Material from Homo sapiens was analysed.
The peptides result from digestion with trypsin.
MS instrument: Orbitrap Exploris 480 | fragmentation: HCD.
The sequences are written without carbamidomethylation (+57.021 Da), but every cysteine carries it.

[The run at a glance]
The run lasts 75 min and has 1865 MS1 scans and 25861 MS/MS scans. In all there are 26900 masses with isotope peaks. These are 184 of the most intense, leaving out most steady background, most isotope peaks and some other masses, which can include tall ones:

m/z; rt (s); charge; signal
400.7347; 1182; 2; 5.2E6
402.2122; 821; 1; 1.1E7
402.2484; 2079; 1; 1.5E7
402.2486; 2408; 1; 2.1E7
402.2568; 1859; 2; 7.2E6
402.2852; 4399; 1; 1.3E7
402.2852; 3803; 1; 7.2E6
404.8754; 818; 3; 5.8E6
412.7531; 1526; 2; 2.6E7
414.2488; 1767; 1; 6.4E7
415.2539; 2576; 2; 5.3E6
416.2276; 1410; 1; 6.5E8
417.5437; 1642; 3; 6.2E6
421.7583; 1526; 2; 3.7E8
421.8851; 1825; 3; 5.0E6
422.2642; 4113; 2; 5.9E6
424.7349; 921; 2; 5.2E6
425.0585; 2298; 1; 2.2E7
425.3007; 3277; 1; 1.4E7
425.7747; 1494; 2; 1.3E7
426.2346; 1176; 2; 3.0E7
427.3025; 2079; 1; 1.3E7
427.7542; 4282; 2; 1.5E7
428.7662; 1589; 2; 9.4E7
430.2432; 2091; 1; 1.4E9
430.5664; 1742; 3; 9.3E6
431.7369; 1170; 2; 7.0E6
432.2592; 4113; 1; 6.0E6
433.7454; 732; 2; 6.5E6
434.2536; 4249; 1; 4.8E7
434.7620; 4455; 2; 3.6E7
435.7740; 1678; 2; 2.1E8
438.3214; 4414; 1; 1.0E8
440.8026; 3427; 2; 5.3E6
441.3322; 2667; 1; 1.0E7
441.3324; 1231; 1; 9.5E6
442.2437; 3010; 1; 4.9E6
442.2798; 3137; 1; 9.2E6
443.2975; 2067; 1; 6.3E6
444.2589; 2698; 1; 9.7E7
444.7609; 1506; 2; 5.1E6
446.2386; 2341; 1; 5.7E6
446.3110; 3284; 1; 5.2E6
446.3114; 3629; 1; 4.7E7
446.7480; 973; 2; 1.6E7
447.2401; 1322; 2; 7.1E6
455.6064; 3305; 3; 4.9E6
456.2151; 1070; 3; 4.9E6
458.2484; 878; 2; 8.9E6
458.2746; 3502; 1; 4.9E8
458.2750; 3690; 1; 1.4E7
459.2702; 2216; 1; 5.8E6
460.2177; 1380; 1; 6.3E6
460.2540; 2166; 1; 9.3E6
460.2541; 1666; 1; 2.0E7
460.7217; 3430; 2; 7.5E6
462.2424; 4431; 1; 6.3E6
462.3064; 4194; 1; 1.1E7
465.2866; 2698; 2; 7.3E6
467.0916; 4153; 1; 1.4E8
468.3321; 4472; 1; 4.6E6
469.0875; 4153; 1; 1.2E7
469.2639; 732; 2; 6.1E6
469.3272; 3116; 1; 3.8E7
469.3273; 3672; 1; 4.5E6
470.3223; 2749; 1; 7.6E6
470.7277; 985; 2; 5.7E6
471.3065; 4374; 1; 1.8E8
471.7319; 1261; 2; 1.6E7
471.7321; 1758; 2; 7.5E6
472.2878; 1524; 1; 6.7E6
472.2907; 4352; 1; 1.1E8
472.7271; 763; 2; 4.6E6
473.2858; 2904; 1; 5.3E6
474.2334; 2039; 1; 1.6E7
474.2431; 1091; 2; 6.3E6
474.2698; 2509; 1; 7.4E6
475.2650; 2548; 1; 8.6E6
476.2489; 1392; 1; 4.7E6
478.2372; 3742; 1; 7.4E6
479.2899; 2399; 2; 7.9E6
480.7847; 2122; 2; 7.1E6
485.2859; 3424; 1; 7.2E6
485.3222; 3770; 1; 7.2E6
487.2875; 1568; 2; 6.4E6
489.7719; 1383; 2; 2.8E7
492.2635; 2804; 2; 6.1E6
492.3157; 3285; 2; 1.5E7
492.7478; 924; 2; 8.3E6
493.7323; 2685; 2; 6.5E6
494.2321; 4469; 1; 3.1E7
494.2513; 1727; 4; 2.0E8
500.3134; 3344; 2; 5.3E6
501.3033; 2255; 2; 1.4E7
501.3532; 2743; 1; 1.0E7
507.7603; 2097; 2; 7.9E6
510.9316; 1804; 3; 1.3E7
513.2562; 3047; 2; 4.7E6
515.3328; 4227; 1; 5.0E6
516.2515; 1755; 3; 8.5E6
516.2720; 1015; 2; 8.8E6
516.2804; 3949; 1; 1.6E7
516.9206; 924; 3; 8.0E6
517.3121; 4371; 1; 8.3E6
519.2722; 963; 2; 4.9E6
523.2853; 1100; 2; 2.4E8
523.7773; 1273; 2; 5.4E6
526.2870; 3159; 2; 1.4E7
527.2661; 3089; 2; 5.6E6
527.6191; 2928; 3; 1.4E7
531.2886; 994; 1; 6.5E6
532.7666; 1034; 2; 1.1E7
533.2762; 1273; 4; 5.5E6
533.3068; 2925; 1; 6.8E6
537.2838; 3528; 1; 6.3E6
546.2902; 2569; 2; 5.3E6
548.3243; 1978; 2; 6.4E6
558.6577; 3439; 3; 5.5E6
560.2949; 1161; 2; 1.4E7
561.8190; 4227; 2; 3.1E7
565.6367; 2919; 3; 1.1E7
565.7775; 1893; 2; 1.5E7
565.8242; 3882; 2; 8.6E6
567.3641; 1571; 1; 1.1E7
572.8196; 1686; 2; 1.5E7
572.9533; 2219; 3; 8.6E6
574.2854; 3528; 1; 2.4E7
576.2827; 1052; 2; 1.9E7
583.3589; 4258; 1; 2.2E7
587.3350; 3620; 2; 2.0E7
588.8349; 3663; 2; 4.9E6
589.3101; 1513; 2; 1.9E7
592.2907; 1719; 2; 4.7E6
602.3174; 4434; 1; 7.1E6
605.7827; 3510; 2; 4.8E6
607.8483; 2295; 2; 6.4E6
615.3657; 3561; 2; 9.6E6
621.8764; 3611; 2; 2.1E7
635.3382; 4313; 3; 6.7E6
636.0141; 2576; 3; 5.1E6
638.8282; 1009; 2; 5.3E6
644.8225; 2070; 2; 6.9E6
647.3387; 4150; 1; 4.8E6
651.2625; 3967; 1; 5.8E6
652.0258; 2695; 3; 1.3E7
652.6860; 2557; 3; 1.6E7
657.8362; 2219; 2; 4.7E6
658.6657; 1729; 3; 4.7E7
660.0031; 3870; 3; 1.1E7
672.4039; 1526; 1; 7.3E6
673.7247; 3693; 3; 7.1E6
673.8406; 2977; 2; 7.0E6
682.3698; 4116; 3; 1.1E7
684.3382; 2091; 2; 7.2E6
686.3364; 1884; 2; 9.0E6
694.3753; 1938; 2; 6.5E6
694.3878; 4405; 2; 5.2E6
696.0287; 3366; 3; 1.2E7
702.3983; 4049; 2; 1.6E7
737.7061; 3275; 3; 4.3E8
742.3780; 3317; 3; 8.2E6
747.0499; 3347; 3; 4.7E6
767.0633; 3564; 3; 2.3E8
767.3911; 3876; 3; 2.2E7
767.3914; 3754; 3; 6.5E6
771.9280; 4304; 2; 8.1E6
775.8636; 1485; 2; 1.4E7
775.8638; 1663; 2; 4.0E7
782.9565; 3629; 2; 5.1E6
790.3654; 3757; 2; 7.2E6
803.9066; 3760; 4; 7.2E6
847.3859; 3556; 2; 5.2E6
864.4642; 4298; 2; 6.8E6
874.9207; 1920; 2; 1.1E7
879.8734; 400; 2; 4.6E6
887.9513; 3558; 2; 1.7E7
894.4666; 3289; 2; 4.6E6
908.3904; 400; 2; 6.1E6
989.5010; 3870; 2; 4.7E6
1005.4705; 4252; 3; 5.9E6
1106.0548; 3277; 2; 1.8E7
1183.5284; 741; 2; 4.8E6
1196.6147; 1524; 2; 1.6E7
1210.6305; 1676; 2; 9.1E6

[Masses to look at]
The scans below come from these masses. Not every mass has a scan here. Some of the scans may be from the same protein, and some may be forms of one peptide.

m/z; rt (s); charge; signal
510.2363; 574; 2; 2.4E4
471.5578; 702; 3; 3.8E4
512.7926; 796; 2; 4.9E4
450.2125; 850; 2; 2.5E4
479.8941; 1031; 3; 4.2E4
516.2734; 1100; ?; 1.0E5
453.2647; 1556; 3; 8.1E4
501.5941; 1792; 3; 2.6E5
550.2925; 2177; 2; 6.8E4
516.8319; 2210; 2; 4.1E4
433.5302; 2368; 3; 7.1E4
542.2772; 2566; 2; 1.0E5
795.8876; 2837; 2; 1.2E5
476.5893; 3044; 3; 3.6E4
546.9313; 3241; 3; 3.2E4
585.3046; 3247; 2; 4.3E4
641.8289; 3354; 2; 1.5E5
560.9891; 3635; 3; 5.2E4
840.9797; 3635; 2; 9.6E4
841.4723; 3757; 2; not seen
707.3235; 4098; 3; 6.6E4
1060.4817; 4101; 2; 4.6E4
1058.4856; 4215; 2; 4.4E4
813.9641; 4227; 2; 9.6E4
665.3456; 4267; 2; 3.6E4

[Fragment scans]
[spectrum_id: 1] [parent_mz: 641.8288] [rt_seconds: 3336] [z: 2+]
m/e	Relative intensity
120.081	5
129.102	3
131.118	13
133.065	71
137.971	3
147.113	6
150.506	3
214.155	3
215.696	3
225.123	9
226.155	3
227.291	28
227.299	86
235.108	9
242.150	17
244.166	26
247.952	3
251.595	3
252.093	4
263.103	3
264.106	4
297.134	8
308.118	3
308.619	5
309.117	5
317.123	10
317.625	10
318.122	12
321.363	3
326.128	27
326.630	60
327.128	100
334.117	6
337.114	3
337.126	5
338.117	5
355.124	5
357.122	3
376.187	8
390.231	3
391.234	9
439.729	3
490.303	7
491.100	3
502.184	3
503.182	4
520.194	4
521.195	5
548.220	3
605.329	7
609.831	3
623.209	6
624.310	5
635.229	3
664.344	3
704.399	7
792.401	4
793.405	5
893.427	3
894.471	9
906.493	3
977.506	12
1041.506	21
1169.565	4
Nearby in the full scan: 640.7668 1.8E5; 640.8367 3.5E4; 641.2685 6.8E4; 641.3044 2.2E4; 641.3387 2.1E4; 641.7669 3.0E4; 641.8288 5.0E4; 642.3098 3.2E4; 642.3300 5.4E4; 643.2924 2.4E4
Marked peaks: imm(F) 120.081 | y1-H2O+ 129.102 | y1+ 147.113 | a2+ 214.155 | b2-NH3+ 225.123 | y2-H2O+ 226.155 | b2+ 242.150 | y2+ 244.166 | y3+ 391.234 | y4+ 490.303 | y5+ 605.329 | prec-CH4SO++ 609.831 | y6+ 704.399 | y7+ 894.471 | y8-CH4SO+ 977.506 | y8+ 1041.506 | y9+ 1169.565
ID: LQM[+15.9949]W[+3.9949]VDVFPK (prob. 90%)
From: Myoferlin (MYOF, Q9NZM1)

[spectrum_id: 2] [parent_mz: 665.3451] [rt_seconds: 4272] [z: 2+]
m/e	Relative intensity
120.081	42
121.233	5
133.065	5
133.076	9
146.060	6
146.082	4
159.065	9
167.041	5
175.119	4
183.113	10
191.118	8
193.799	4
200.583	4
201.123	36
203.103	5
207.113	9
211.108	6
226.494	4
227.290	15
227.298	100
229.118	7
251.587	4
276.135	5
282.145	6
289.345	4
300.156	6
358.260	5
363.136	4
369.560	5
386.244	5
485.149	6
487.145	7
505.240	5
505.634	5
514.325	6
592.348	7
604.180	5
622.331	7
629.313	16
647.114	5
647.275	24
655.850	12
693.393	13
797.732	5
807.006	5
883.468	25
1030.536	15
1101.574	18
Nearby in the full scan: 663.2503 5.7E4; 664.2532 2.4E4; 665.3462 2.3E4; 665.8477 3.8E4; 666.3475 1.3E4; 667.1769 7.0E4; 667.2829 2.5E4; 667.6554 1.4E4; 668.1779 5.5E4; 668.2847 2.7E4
Marked peaks: imm(F) 120.081 | a2+ 201.123 | b2-H2O+ 211.108 | b2+ 229.118 | b3-H2O+ 282.145 | b3+ 300.156 | y5+ 592.348 | y6+ 693.393 | y7+ 883.468 | y8+ 1030.536 | y9+ 1101.574
ID: EVAFW[+3.9949]TNLFAK (prob. 90%)
From: Liver carboxylesterase 1 (CES1, P23141)

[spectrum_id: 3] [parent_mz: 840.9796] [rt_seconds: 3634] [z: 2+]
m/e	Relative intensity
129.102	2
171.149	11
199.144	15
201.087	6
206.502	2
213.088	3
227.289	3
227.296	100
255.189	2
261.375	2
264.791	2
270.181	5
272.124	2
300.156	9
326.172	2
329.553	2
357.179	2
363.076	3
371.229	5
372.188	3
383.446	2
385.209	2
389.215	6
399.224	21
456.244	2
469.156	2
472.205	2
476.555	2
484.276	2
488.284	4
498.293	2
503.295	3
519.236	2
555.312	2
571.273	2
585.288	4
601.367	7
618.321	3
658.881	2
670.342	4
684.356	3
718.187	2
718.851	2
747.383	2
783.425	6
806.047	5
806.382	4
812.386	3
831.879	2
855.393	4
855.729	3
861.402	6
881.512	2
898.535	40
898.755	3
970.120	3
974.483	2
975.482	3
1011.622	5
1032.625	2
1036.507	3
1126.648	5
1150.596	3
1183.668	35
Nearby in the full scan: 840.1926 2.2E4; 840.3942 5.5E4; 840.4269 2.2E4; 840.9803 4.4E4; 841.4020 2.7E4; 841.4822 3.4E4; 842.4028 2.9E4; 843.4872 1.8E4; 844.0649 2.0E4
Marked peaks: y1-H2O+ 129.102 | a2+ 171.149 | b2+ 199.144 | AE internal 201.087 | b3+ 270.181 | VGD internal 272.124 | VAE internal 300.156 | DIP internal 326.172 | AEVG internal 357.179 | a4+ 371.229 | y3-NH3+ 372.188 | VGDI internal 385.209 | y3+ 389.215 | b4+ 399.224 | y4+ 488.284 | b5+ 498.293 | b6+ 555.312 | y5+ 601.367 | b7+ 670.342 | b8+ 783.425 | y8-NH3+ 881.512 | y8+ 898.535 | y9+ 1011.622 | y10+ 1126.648 | y11+ 1183.668
ID: VVAEVGDIPTVLVQNK (prob. 99%)
From: Ras-related protein Rab-23 (RAB23, Q9ULC3)

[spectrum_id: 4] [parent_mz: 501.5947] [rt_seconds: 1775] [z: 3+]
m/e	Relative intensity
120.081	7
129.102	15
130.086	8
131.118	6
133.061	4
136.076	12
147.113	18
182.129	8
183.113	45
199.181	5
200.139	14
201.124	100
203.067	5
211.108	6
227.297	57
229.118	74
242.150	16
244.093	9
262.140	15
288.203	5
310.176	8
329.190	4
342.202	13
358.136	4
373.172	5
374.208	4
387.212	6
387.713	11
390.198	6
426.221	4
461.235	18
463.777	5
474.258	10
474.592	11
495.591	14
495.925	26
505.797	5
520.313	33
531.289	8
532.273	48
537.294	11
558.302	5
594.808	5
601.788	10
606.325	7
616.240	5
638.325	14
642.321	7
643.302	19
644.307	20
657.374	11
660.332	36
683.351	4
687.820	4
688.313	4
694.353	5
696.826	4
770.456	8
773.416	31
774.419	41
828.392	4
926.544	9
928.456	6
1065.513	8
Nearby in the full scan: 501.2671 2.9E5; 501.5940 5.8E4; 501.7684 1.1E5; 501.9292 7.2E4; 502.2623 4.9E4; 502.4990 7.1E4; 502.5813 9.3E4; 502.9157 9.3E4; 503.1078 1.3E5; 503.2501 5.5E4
Marked peaks: y1-H2O+ 129.102 | y1-NH3+ 130.086 | imm(Y) 136.076 | y1+ 147.113 | a2+ 200.139 | b2-NH3+ 211.108 | y2+ 310.176 | y5++ 329.190 | PLY internal 374.208 | y8++ 463.777 | prec-H2O+++ 495.591 | y4+ 520.313 | y9++ 537.294 | y10++ 594.808 | y11-CH4SO++ 606.325 | b6-H2O+ 616.240 | y11++ 638.325 | y5+ 657.374 | y6+ 770.456 | b8-H2O+ 828.392 | y8+ 926.544
ID: QVSDM[+15.9949]GVIHPLYK (prob. 99%)
From: Beta-sarcoglycan (SGCB, Q16585)
Likely also present: DLLQAAQDK, 2+, precursor 501.27. Ions: b2+ 229.118 | y2+ 262.140 | b3+ 342.202 | y3+ 390.198 | y4+ 461.235 | y5+ 532.273 | y6+ 660.332 | y7+ 773.416

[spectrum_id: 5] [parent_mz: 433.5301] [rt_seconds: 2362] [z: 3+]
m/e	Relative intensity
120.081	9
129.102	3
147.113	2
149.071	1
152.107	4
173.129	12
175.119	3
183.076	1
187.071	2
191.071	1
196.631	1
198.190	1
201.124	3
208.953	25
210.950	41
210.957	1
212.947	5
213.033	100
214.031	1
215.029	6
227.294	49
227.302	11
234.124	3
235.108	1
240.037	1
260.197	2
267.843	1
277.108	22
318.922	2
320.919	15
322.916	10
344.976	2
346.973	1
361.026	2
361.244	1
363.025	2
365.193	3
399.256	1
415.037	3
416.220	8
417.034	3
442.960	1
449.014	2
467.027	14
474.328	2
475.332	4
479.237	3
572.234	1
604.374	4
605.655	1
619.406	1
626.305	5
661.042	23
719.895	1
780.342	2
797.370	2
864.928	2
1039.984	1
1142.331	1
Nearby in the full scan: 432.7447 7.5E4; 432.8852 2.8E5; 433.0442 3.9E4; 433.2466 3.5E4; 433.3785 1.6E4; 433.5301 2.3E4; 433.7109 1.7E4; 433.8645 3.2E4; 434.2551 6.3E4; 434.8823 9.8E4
Marked peaks: imm(F) 120.081 | a2+ 173.129 | y1+ 175.119 | b2+ 201.124 | y2+ 365.193 | y3+ 479.237 | y4+ 626.305 | y6-NH3+ 780.342 | y6+ 797.370
ID: SLDGEGNFNW[+3.9949]R (prob. 40%)
From: Myoferlin (MYOF, Q9NZM1), if the peptide is right

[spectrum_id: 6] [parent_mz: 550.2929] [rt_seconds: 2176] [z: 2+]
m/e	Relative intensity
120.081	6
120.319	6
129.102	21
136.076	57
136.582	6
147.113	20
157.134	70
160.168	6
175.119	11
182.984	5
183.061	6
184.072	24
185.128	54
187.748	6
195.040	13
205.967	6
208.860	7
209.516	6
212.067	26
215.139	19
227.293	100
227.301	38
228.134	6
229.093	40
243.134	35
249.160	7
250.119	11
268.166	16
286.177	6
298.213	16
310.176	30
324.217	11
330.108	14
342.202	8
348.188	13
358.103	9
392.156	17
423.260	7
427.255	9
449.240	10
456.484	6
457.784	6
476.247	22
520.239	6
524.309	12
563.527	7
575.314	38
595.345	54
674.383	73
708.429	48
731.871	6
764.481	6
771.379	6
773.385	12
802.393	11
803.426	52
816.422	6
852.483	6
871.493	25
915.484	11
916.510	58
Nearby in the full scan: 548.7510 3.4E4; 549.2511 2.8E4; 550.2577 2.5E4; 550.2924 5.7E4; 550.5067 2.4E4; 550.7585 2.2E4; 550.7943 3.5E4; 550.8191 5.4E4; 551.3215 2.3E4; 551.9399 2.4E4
Marked peaks: y1-H2O+ 129.102 | imm(Y) 136.076 | y1+ 147.113 | b2-NH3+ 212.067 | b2+ 229.093 | IAT-H2O internal 268.166 | IAT internal 286.177 | y2+ 310.176 | b3+ 392.156 | y3+ 423.260 | YIAT internal 449.240 | y4+ 524.309 | y5+ 595.345 | y6+ 708.429 | b7-NH3+ 773.385 | y7+ 871.493
ID: NNYIATIYK (prob. 99%)
From: Phospholipid phosphatase 1 (PLPP1, O14494)
Likely also present: ALLEVVQSGGK, 2+, precursor 550.82. Ions: b2+ 185.128 | b3+ 298.213 | y4+ 348.188 | b4+ 427.255 | y5+ 476.247 | y6+ 575.314 | y7+ 674.383 | y8+ 803.426 | y9+ 916.510

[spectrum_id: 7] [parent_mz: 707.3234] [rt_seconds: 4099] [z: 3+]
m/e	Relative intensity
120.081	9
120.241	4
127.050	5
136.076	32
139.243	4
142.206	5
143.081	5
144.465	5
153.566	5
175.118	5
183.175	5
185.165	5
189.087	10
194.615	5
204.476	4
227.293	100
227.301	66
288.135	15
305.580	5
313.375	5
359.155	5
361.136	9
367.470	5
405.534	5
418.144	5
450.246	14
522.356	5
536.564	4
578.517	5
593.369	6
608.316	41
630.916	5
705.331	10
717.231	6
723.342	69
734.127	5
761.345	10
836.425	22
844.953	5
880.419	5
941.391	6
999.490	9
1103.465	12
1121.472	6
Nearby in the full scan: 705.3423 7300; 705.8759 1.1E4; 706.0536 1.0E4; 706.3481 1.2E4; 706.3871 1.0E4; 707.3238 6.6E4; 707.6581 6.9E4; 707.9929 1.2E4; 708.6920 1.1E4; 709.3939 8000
Marked peaks: imm(F) 120.081 | imm(Y) 136.076 | y1+ 175.118 | b2+ 189.087 | PW[+3.9949] internal 288.135 | b4+ 361.136 | y4+ 450.246 | y6+ 608.316 | y7-H2O+ 705.331 | y7+ 723.342 | b7+ 761.345 | y8+ 836.425 | y16++ 880.419 | y9+ 999.490 | b11-H2O+ 1103.465 | b11+ 1121.472
ID: STGDPW[+3.9949]LTDGSYLDGTGFAR (prob. 40%)
From: Laminin subunit alpha-5 (LAMA5, O15230), if the peptide is right

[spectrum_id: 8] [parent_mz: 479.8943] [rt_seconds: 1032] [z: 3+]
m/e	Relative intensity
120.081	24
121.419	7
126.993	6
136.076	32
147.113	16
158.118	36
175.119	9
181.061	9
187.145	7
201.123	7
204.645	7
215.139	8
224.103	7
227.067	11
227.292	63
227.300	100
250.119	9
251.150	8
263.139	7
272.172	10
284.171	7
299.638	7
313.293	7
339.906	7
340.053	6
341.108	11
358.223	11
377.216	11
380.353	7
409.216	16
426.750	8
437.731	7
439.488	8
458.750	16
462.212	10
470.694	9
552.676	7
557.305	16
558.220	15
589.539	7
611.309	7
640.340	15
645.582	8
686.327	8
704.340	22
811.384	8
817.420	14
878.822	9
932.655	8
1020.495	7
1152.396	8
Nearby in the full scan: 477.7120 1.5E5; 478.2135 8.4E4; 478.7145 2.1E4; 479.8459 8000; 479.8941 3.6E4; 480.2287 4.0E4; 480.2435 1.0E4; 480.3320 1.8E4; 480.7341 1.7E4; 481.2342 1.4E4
Marked peaks: imm(Y) 136.076 | y1+ 147.113 | b2-H2O+ 227.067 | y2+ 284.171 | b3-H2O+ 341.108 | y7-CH4SO++ 377.216 | y7++ 409.216 | y8-CH4SO++ 426.750 | y8++ 458.750 | y5+ 557.305 | y6-CH4SO+ 640.340 | y6-H2O+ 686.327 | y6+ 704.340 | y7+ 817.420
ID: EDNYVIM[+15.9949]TTAHK (prob. 99%)
From: Endoplasmic reticulum lectin 1 (ERLEC1, Q96DZ1)

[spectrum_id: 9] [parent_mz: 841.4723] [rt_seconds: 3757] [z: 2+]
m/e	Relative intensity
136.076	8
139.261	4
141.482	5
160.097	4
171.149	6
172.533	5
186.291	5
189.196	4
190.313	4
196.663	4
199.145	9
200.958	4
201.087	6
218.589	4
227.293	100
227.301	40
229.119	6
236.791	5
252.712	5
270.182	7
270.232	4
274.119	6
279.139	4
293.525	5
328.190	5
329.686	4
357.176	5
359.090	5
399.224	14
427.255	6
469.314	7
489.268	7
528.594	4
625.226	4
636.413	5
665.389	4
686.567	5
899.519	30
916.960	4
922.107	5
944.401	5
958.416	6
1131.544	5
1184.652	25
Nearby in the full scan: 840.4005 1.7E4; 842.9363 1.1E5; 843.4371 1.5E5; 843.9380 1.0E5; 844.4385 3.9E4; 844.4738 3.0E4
Compared with scan 3, the neutral mass is about 0.99 Da heavier. Shared peaks include that scan's b2+, b3+ and b4+. Shifted by that mass: that scan's y4+ to 489.268, y8+ to 899.519, y11+ to 1184.652.
Marked peaks: a2+ 171.149 | b2+ 199.145 | b3+ 270.182 | AEVG internal 357.176 | b4+ 399.224 | y4+ 489.268 | y8+ 899.519 | y11+ 1184.652
ID: VVAEVGDIPTVLVQN[+0.9840]K (prob. 65%); alternatively VVAEVGDIPTVLVQ[+0.9840]NK (prob. 20%)
The peaks do not settle the modification site.
From: Ras-related protein Rab-23 (RAB23, Q9ULC3)

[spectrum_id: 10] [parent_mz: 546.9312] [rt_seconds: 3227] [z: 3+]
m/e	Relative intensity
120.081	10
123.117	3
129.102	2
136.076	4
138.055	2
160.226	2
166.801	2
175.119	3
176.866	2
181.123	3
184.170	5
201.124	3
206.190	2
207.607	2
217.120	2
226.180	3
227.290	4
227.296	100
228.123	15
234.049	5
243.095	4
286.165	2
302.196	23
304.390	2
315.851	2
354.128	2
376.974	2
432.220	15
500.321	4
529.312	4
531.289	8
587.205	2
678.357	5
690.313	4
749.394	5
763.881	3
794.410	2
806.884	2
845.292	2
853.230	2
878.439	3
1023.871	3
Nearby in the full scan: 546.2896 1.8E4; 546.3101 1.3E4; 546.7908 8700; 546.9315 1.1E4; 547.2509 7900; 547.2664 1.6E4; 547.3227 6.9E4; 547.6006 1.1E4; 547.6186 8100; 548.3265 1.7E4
Marked peaks: imm(F) 120.081 | y1+ 175.119 | y4-H2O++ 207.607 | y4+ 432.220 | y5+ 531.289 | y6+ 678.357 | b6+ 690.313 | y7+ 749.394 | y8+ 878.439
ID: AM[+15.9949]TLQEAEAFVGAER (prob. 99%)
From: Plexin-B2 (PLXNB2, O15031)

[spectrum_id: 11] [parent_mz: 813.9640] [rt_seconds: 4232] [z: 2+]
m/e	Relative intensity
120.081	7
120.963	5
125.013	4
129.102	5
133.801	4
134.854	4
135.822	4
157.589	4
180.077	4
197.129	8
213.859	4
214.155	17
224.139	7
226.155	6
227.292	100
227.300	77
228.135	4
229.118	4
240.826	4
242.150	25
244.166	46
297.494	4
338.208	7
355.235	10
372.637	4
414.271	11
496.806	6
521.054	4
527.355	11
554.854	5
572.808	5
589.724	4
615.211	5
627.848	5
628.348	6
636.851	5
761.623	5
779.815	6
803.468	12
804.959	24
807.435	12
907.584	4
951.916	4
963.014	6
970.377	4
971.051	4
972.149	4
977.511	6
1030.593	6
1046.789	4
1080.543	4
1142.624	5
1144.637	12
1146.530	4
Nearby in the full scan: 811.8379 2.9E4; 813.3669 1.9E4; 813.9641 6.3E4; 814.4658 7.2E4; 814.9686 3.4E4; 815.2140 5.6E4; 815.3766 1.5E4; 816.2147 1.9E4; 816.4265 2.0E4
Marked peaks: imm(F) 120.081 | y1-H2O+ 129.102 | a2+ 214.155 | b2-H2O+ 224.139 | y2-H2O+ 226.155 | b2+ 242.150 | y2+ 244.166 | b3-NH3+ 338.208 | b3+ 355.235 | y4+ 414.271 | y5+ 527.355 | y11-H2O++ 627.848 | y11-H2O++ 13C 628.348 | y11++ 636.851 | y7+ 803.468 | prec-H2O++ 804.959 | b7-NH3+ 807.435 | y9+ 1030.593 | y10+ 1144.637
ID: QLIQNNLFEIGIPK (prob. 99%)
From: Anoctamin-1 (ANO1, Q5XXA6)

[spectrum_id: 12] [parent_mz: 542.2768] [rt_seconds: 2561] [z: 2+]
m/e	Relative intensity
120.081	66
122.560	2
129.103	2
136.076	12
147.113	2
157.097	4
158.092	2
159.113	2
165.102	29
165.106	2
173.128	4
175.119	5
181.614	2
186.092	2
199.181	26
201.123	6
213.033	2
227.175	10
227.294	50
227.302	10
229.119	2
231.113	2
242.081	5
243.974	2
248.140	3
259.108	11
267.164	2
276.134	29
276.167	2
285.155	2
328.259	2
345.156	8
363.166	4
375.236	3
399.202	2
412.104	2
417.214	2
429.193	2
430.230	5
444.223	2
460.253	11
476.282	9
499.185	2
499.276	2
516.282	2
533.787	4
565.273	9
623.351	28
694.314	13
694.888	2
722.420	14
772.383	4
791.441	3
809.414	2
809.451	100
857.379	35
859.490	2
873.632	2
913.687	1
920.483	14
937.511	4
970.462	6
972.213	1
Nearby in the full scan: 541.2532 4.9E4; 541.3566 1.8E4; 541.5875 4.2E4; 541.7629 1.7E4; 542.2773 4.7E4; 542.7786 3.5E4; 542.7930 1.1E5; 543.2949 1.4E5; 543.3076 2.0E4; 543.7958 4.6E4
Marked peaks: imm(Y) 136.076 | y1-NH3+ 158.092 | y1+ 175.119 | a2+ 199.181 | b2+ 227.175 | y6++ 429.193 | y4+ 565.273 | y5+ 694.314 | y6+ 857.379 | y7+ 970.462
ID: LLYEEW[+3.9949]AR (prob. 85%)
From: Anoctamin-1 (ANO1, Q5XXA6)

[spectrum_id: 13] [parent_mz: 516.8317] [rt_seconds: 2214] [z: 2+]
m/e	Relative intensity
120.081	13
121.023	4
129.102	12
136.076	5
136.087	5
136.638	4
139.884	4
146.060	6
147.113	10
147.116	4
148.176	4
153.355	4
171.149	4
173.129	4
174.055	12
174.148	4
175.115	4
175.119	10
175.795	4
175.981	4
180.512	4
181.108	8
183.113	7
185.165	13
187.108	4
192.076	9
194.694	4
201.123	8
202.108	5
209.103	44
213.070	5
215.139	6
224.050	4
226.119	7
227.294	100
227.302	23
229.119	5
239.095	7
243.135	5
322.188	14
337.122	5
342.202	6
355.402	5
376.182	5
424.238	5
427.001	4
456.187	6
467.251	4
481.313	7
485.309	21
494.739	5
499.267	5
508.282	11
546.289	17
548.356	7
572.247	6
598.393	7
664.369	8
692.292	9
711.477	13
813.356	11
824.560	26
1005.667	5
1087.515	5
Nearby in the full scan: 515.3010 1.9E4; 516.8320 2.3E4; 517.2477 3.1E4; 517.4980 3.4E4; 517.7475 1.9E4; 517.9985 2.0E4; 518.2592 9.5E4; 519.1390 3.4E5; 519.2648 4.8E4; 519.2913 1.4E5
Marked peaks: y1-H2O+ 129.102 | y1+ 147.113 | a2+ 181.108 | b2+ 209.103 | b3+ 322.188 | y8++ 481.313 | y4+ 485.309 | b5+ 548.356 | y5+ 598.393 | y6+ 711.477 | y7+ 824.560
ID: AHLLLPQLK (prob. 99%)
From: Receptor-type tyrosine-protein phosphatase mu (PTPRM, P28827)

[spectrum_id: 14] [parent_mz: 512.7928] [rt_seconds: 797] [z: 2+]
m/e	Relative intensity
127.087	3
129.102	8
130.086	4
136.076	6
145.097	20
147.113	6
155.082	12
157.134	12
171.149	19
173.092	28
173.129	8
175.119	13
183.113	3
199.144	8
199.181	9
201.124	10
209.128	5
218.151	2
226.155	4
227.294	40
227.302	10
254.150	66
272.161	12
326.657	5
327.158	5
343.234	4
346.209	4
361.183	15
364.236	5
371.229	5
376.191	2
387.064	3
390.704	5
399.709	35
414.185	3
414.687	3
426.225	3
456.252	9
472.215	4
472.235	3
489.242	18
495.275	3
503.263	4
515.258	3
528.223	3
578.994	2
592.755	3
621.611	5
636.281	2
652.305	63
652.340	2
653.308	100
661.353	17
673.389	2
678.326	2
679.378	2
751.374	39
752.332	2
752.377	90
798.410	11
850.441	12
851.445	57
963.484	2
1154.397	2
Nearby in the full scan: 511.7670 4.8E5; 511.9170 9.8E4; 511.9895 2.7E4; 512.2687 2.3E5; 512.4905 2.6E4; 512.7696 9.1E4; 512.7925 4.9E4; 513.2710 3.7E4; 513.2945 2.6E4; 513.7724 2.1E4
Marked peaks: y1-H2O+ 129.102 | y1-NH3+ 130.086 | y1+ 147.113 | a2+ 199.181 | y2-NH3+ 201.124 | y2+ 218.151 | y3+ 346.209 | b3+ 364.236 | y7-H2O++ 390.704 | y7++ 399.709 | y8++ 456.252 | y6+ 661.353 | b6+ 679.378 | y7+ 798.410
ID: LLHSLDQAK (prob. 90%)
From: Laminin subunit alpha-5 (LAMA5, O15230)
Likely also present: ATVVYQGER, 2+, precursor 511.77. Ions: b2+ 173.092 | y1+ 175.119 | b3+ 272.161 | y3+ 361.183 | b4+ 371.229 | y4+ 489.242 | y5+ 652.305 | y6+ 751.374 | y7+ 850.441

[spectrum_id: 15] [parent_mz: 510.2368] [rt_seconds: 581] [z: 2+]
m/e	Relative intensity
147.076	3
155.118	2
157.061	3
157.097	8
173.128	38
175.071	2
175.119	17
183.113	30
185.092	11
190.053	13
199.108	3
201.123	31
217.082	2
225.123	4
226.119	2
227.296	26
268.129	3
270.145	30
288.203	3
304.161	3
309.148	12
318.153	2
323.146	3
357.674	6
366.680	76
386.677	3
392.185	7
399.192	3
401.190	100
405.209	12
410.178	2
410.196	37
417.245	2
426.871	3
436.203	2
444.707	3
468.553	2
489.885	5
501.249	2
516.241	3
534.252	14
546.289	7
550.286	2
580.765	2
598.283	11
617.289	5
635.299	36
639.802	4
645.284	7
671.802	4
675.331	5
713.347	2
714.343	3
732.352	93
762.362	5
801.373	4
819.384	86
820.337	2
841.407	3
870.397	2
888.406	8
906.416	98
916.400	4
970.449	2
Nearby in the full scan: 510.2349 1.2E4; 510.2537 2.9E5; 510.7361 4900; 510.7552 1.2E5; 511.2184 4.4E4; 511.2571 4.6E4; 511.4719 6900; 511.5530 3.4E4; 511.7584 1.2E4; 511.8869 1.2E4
Marked peaks: y1+ 175.119 | y2+ 288.203 | y7-H2O++ 401.190 | y7++ 410.196 | y3+ 417.245 | y4+ 546.289 | y5+ 675.331 | y6+ 762.362 | y7-H2O+ 801.373 | y7+ 819.384
ID: EAGSEEEIR (prob. 70%)
Likely also present: ISSPTETER, 2+, precursor 510.25. Ions: b2+ 201.123 | y2+ 304.161 | y3+ 405.209 | y4+ 534.252 | y5+ 635.299 | y6+ 732.352 | y8+ 906.416

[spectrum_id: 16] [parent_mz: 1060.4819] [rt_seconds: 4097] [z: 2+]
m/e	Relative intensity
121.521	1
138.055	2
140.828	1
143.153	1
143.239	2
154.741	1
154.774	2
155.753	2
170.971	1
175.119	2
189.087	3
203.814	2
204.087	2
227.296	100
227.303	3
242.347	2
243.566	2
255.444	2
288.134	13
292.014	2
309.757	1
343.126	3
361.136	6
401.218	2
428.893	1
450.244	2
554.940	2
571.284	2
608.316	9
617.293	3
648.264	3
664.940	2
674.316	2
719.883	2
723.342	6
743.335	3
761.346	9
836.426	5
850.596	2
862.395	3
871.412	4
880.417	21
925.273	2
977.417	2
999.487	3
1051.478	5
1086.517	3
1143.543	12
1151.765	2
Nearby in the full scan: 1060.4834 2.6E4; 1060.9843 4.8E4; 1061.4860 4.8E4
Marked peaks: y1+ 175.119 | b2+ 189.087 | b4-H2O+ 343.126 | b4+ 361.136 | PW[+3.9949]L internal 401.218 | y4+ 450.244 | y6+ 608.316 | PW[+3.9949]LTD internal 617.293 | b6+ 648.264 | PW[+3.9949]LTDG internal 674.316 | y7+ 723.342 | b7-H2O+ 743.335 | b7+ 761.346 | y8+ 836.426 | b8+ 862.395 | y16-H2O++ 871.412 | y16++ 880.417 | b9+ 977.417 | y9+ 999.487 | prec-H2O++ 1051.478 | y10+ 1086.517 | y11+ 1143.543
ID: STGDPW[+3.9949]LTDGSYLDGTGFAR (prob. 90%)
From: Laminin subunit alpha-5 (LAMA5, O15230)

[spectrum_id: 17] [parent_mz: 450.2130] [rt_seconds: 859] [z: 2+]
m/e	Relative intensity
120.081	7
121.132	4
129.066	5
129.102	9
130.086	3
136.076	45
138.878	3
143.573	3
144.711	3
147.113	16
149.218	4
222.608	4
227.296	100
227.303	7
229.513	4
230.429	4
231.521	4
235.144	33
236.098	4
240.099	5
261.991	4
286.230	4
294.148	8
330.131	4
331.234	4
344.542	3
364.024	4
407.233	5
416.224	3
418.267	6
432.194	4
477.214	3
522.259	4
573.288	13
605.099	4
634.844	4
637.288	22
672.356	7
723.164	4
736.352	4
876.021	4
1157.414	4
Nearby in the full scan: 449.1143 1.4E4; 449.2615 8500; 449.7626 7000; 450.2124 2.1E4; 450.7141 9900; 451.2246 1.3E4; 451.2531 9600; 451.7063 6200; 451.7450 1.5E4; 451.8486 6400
Marked peaks: y1-H2O+ 129.102 | y1-NH3+ 130.086 | imm(Y) 136.076 | y1+ 147.113 | a2+ 235.144 | y2+ 294.148 | VDD internal 330.131 | y3+ 407.233 | y4+ 522.259 | y5-CH4SO+ 573.288 | y5+ 637.288 | y6-CH4SO+ 672.356 | y6+ 736.352
ID: YVDDIM[+15.9949]K (prob. 99%)
From: ELMO domain-containing protein 2 (ELMOD2, Q8IZ81)

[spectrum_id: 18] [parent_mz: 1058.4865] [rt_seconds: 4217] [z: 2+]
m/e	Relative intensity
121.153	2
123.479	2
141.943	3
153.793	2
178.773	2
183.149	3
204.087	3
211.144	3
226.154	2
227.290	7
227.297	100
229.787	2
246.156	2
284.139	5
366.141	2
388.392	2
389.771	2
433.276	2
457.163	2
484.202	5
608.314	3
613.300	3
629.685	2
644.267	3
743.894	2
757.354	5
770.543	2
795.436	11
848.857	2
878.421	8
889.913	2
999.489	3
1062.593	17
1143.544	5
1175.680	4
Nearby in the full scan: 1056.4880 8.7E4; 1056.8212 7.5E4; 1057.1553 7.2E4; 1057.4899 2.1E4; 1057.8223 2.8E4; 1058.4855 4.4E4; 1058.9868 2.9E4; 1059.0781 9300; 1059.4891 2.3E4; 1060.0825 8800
Compared with scan 16, this peptide measures about 3.99 Da lighter. Shared peaks include scan 16's y6+, y9+ and y11+. Moved by the same mass, divided by the ion's charge: that scan's b6+ to 644.267, b7+ to 757.354, y16++ to 878.421.
Marked peaks: y2+ 246.156 | y6+ 608.314 | b6+ 644.267 | b7+ 757.354 | y16++ 878.421 | y9+ 999.489 | y11+ 1143.544
ID: STGDPWLTDGSYLDGTGFAR (prob. 90%)
From: Laminin subunit alpha-5 (LAMA5, O15230)

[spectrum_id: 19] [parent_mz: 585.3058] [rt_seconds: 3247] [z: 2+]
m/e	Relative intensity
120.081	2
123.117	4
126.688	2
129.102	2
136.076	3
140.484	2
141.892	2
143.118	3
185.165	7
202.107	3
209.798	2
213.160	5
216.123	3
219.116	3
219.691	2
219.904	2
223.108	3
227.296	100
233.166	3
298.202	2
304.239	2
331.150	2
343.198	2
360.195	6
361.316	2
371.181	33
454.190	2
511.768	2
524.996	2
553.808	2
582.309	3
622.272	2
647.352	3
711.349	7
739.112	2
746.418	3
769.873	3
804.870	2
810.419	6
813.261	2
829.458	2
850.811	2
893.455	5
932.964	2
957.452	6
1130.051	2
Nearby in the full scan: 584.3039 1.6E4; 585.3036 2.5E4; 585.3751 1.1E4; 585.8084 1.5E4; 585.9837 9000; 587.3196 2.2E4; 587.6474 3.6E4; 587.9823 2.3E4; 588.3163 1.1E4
Marked peaks: imm(F) 120.081 | a2+ 185.165 | b2+ 213.160 | b3+ 360.195 | y4+ 582.309 | y5-CH4SO+ 647.352 | y5+ 711.349 | y6-CH4SO+ 746.418 | y6+ 810.419 | y7-CH4SO+ 893.455 | y7+ 957.452
ID: VLM[+15.9949]VELFM[+15.9949]R (prob. 99%)
From: Anoctamin-1 (ANO1, Q5XXA6)

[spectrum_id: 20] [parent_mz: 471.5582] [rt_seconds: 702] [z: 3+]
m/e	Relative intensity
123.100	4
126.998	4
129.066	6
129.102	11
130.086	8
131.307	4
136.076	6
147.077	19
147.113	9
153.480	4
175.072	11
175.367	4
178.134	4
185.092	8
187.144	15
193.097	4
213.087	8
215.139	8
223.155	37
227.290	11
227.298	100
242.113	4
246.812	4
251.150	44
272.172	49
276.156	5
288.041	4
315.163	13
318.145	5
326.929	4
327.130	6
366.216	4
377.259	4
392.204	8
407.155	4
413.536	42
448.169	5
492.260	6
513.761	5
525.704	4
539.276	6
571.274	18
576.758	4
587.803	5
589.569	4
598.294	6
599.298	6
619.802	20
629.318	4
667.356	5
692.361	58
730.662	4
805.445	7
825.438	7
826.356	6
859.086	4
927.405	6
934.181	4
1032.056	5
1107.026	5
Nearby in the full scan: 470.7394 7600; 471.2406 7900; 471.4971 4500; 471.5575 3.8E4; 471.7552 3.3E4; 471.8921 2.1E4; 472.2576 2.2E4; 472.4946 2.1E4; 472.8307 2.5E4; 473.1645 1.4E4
Marked peaks: a2+ 147.077 | b2+ 175.072 | y5++ 315.163 | y11+++ 413.536 | y4+ 492.260 | y9++ 513.761 | y10-CH4SO++ 539.276 | y10++ 571.274 | y11-CH4SO++ 587.803 | y11++ 619.802 | y5+ 629.318 | y7+ 825.438
ID: SSPDNSPVHGM[+15.9949]LR (prob. 99%)
From: Calcium-activated potassium channel subunit alpha-1 (KCNMA1, Q12791)

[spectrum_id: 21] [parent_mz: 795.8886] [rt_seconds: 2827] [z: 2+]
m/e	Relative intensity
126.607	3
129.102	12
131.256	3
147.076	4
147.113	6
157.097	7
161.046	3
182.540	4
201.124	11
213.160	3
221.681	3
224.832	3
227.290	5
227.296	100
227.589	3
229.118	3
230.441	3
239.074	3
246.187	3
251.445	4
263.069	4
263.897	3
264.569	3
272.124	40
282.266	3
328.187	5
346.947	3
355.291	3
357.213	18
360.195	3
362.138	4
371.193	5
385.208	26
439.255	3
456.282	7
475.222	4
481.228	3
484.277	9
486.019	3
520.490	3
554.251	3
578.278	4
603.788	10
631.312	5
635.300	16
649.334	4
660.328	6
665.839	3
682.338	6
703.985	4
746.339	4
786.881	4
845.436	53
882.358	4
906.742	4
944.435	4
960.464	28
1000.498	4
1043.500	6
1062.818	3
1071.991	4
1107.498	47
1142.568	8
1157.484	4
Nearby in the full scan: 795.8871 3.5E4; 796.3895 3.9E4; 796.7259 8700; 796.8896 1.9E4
Marked peaks: a2+ 129.102 | y1+ 147.113 | b2+ 157.097 | y2-NH3+ 201.124 | IV internal 213.160 | DI internal 229.118 | M[+15.9949]D internal 263.069 | b3+ 272.124 | VDI internal 328.187 | a4+ 357.213 | IVM[+15.9949] internal 360.195 | VM[+15.9949]D internal 362.138 | b4+ 385.208 | a5+ 456.282 | DIVM[+15.9949] internal 475.222 | b5+ 484.277 | y11++ 554.251 | y6+ 578.278 | y12++ 603.788 | b6+ 631.312 | y7+ 635.300 | y13++ 660.328 | b7-CH4SO+ 682.338 | b7+ 746.339 | prec-H2O++ 786.881 | y9+ 845.436 | y10+ 960.464 | y11-CH4SO+ 1043.500 | y11+ 1107.498 | y12-CH4SO+ 1142.568
ID: GVDIVM[+15.9949]DPLGGSDTAK (prob. 99%)
From: Synaptic vesicle membrane protein VAT-1 homolog (VAT1, Q99536)

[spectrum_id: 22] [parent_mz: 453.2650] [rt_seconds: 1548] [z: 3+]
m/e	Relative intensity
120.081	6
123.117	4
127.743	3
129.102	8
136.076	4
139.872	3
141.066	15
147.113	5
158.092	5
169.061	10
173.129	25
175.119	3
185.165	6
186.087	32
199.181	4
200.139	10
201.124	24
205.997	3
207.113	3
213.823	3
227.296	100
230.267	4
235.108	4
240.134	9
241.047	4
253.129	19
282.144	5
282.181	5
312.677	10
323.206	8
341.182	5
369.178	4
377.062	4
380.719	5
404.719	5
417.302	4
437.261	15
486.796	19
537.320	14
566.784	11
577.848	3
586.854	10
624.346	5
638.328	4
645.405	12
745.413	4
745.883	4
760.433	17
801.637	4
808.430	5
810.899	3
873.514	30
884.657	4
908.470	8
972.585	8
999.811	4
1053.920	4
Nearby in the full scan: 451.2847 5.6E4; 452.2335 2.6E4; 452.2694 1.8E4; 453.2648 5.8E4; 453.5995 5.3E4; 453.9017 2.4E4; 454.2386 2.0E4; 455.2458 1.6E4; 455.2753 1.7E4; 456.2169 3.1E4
Marked peaks: y1-H2O+ 129.102 | y1+ 147.113 | a2+ 158.092 | b2-NH3+ 169.061 | b2+ 186.087 | y3-NH3++ 200.139 | y5++ 323.206 | b4-NH3+ 369.178 | y6++ 380.719 | y7++ 437.261 | y8++ 486.796 | y9++ 537.320 | y10-H2O++ 577.848 | y10++ 586.854 | y5+ 645.405 | y6+ 760.433 | y7+ 873.514 | y8+ 972.585
ID: ANVTVLDTQIRK (prob. 99%)
From: Myoferlin (MYOF, Q9NZM1)

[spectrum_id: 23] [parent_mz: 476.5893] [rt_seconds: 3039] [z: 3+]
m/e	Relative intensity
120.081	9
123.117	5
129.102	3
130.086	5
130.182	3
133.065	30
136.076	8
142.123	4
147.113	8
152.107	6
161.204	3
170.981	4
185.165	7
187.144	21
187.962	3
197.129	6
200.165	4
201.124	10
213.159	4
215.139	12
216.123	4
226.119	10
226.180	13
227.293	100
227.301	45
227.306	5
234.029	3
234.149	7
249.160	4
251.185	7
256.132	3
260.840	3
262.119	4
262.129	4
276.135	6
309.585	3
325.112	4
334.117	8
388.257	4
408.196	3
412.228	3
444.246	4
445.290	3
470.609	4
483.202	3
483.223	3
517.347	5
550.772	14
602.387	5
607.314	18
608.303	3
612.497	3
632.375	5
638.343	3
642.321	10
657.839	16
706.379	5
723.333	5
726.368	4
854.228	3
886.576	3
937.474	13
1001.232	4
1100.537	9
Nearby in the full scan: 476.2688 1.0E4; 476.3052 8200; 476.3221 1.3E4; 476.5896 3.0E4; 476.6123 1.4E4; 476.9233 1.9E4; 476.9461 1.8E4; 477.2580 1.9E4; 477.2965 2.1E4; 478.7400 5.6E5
Marked peaks: y1-H2O+ 129.102 | y1-NH3+ 130.086 | imm(Y) 136.076 | y1+ 147.113 | a2+ 187.144 | b2-H2O+ 197.129 | b2+ 215.139 | y4+ 517.347 | y8++ 550.772 | y9++ 607.314 | y5+ 632.375 | y10++ 657.839 | y7+ 937.474 | y8+ 1100.537
ID: LTIYDW[+3.9949]DRLTK (prob. 90%)
From: Myoferlin (MYOF, Q9NZM1)

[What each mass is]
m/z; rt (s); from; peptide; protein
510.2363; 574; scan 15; EAGSEEEIR (uncertain); -
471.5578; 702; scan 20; SSPDNSPVHGM[+15.9949]LR; KCNMA1
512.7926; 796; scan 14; LLHSLDQAK; LAMA5
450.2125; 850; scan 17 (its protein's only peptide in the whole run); YVDDIM[+15.9949]K; ELMOD2 (rests on one peptide)
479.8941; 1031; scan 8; EDNYVIM[+15.9949]TTAHK; ERLEC1
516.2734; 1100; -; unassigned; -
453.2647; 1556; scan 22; ANVTVLDTQIRK; MYOF
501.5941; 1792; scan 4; QVSDM[+15.9949]GVIHPLYK; SGCB
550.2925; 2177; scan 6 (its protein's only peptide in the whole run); NNYIATIYK; PLPP1 (rests on one peptide)
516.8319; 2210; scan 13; AHLLLPQLK; PTPRM
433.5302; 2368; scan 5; SLDGEGNFNW[+3.9949]R (only a guess); MYOF, if the peptide is right
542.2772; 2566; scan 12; LLYEEW[+3.9949]AR; ANO1
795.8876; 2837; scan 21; GVDIVM[+15.9949]DPLGGSDTAK; VAT1
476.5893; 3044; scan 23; LTIYDW[+3.9949]DRLTK; MYOF
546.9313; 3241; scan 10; AM[+15.9949]TLQEAEAFVGAER; PLXNB2
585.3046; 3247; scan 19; VLM[+15.9949]VELFM[+15.9949]R; ANO1
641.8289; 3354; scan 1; LQM[+15.9949]W[+3.9949]VDVFPK; MYOF
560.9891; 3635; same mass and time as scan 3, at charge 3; VVAEVGDIPTVLVQNK; RAB23
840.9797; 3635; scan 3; VVAEVGDIPTVLVQNK; RAB23
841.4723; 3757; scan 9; VVAEVGDIPTVLVQN[+0.9840]K (site uncertain); RAB23
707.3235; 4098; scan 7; STGDPW[+3.9949]LTDGSYLDGTGFAR (only a guess); LAMA5, if the peptide is right
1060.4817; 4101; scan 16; STGDPW[+3.9949]LTDGSYLDGTGFAR; LAMA5
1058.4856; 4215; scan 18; STGDPWLTDGSYLDGTGFAR; LAMA5
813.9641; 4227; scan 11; QLIQNNLFEIGIPK; ANO1
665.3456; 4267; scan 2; EVAFW[+3.9949]TNLFAK; CES1

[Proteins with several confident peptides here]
- Scans 1, 22 and 23: 3 peptides of Myoferlin (MYOF, Q9NZM1). These scans cover residues 440-450, 713-724 and 1760-1769 of its 2061 residues. Scan 5 may belong here too.
- Scans 11, 12 and 19: 3 peptides of Anoctamin-1 (ANO1, Q5XXA6). These scans cover residues 300-307, 672-685 and 928-936 of its 986 residues.
- Scans 14, 16 and 18: 2 peptides of Laminin subunit alpha-5 (LAMA5, O15230). These scans cover residues 2443-2451 and 2934-2953 of its 3695 residues. Scan 7 may belong here too.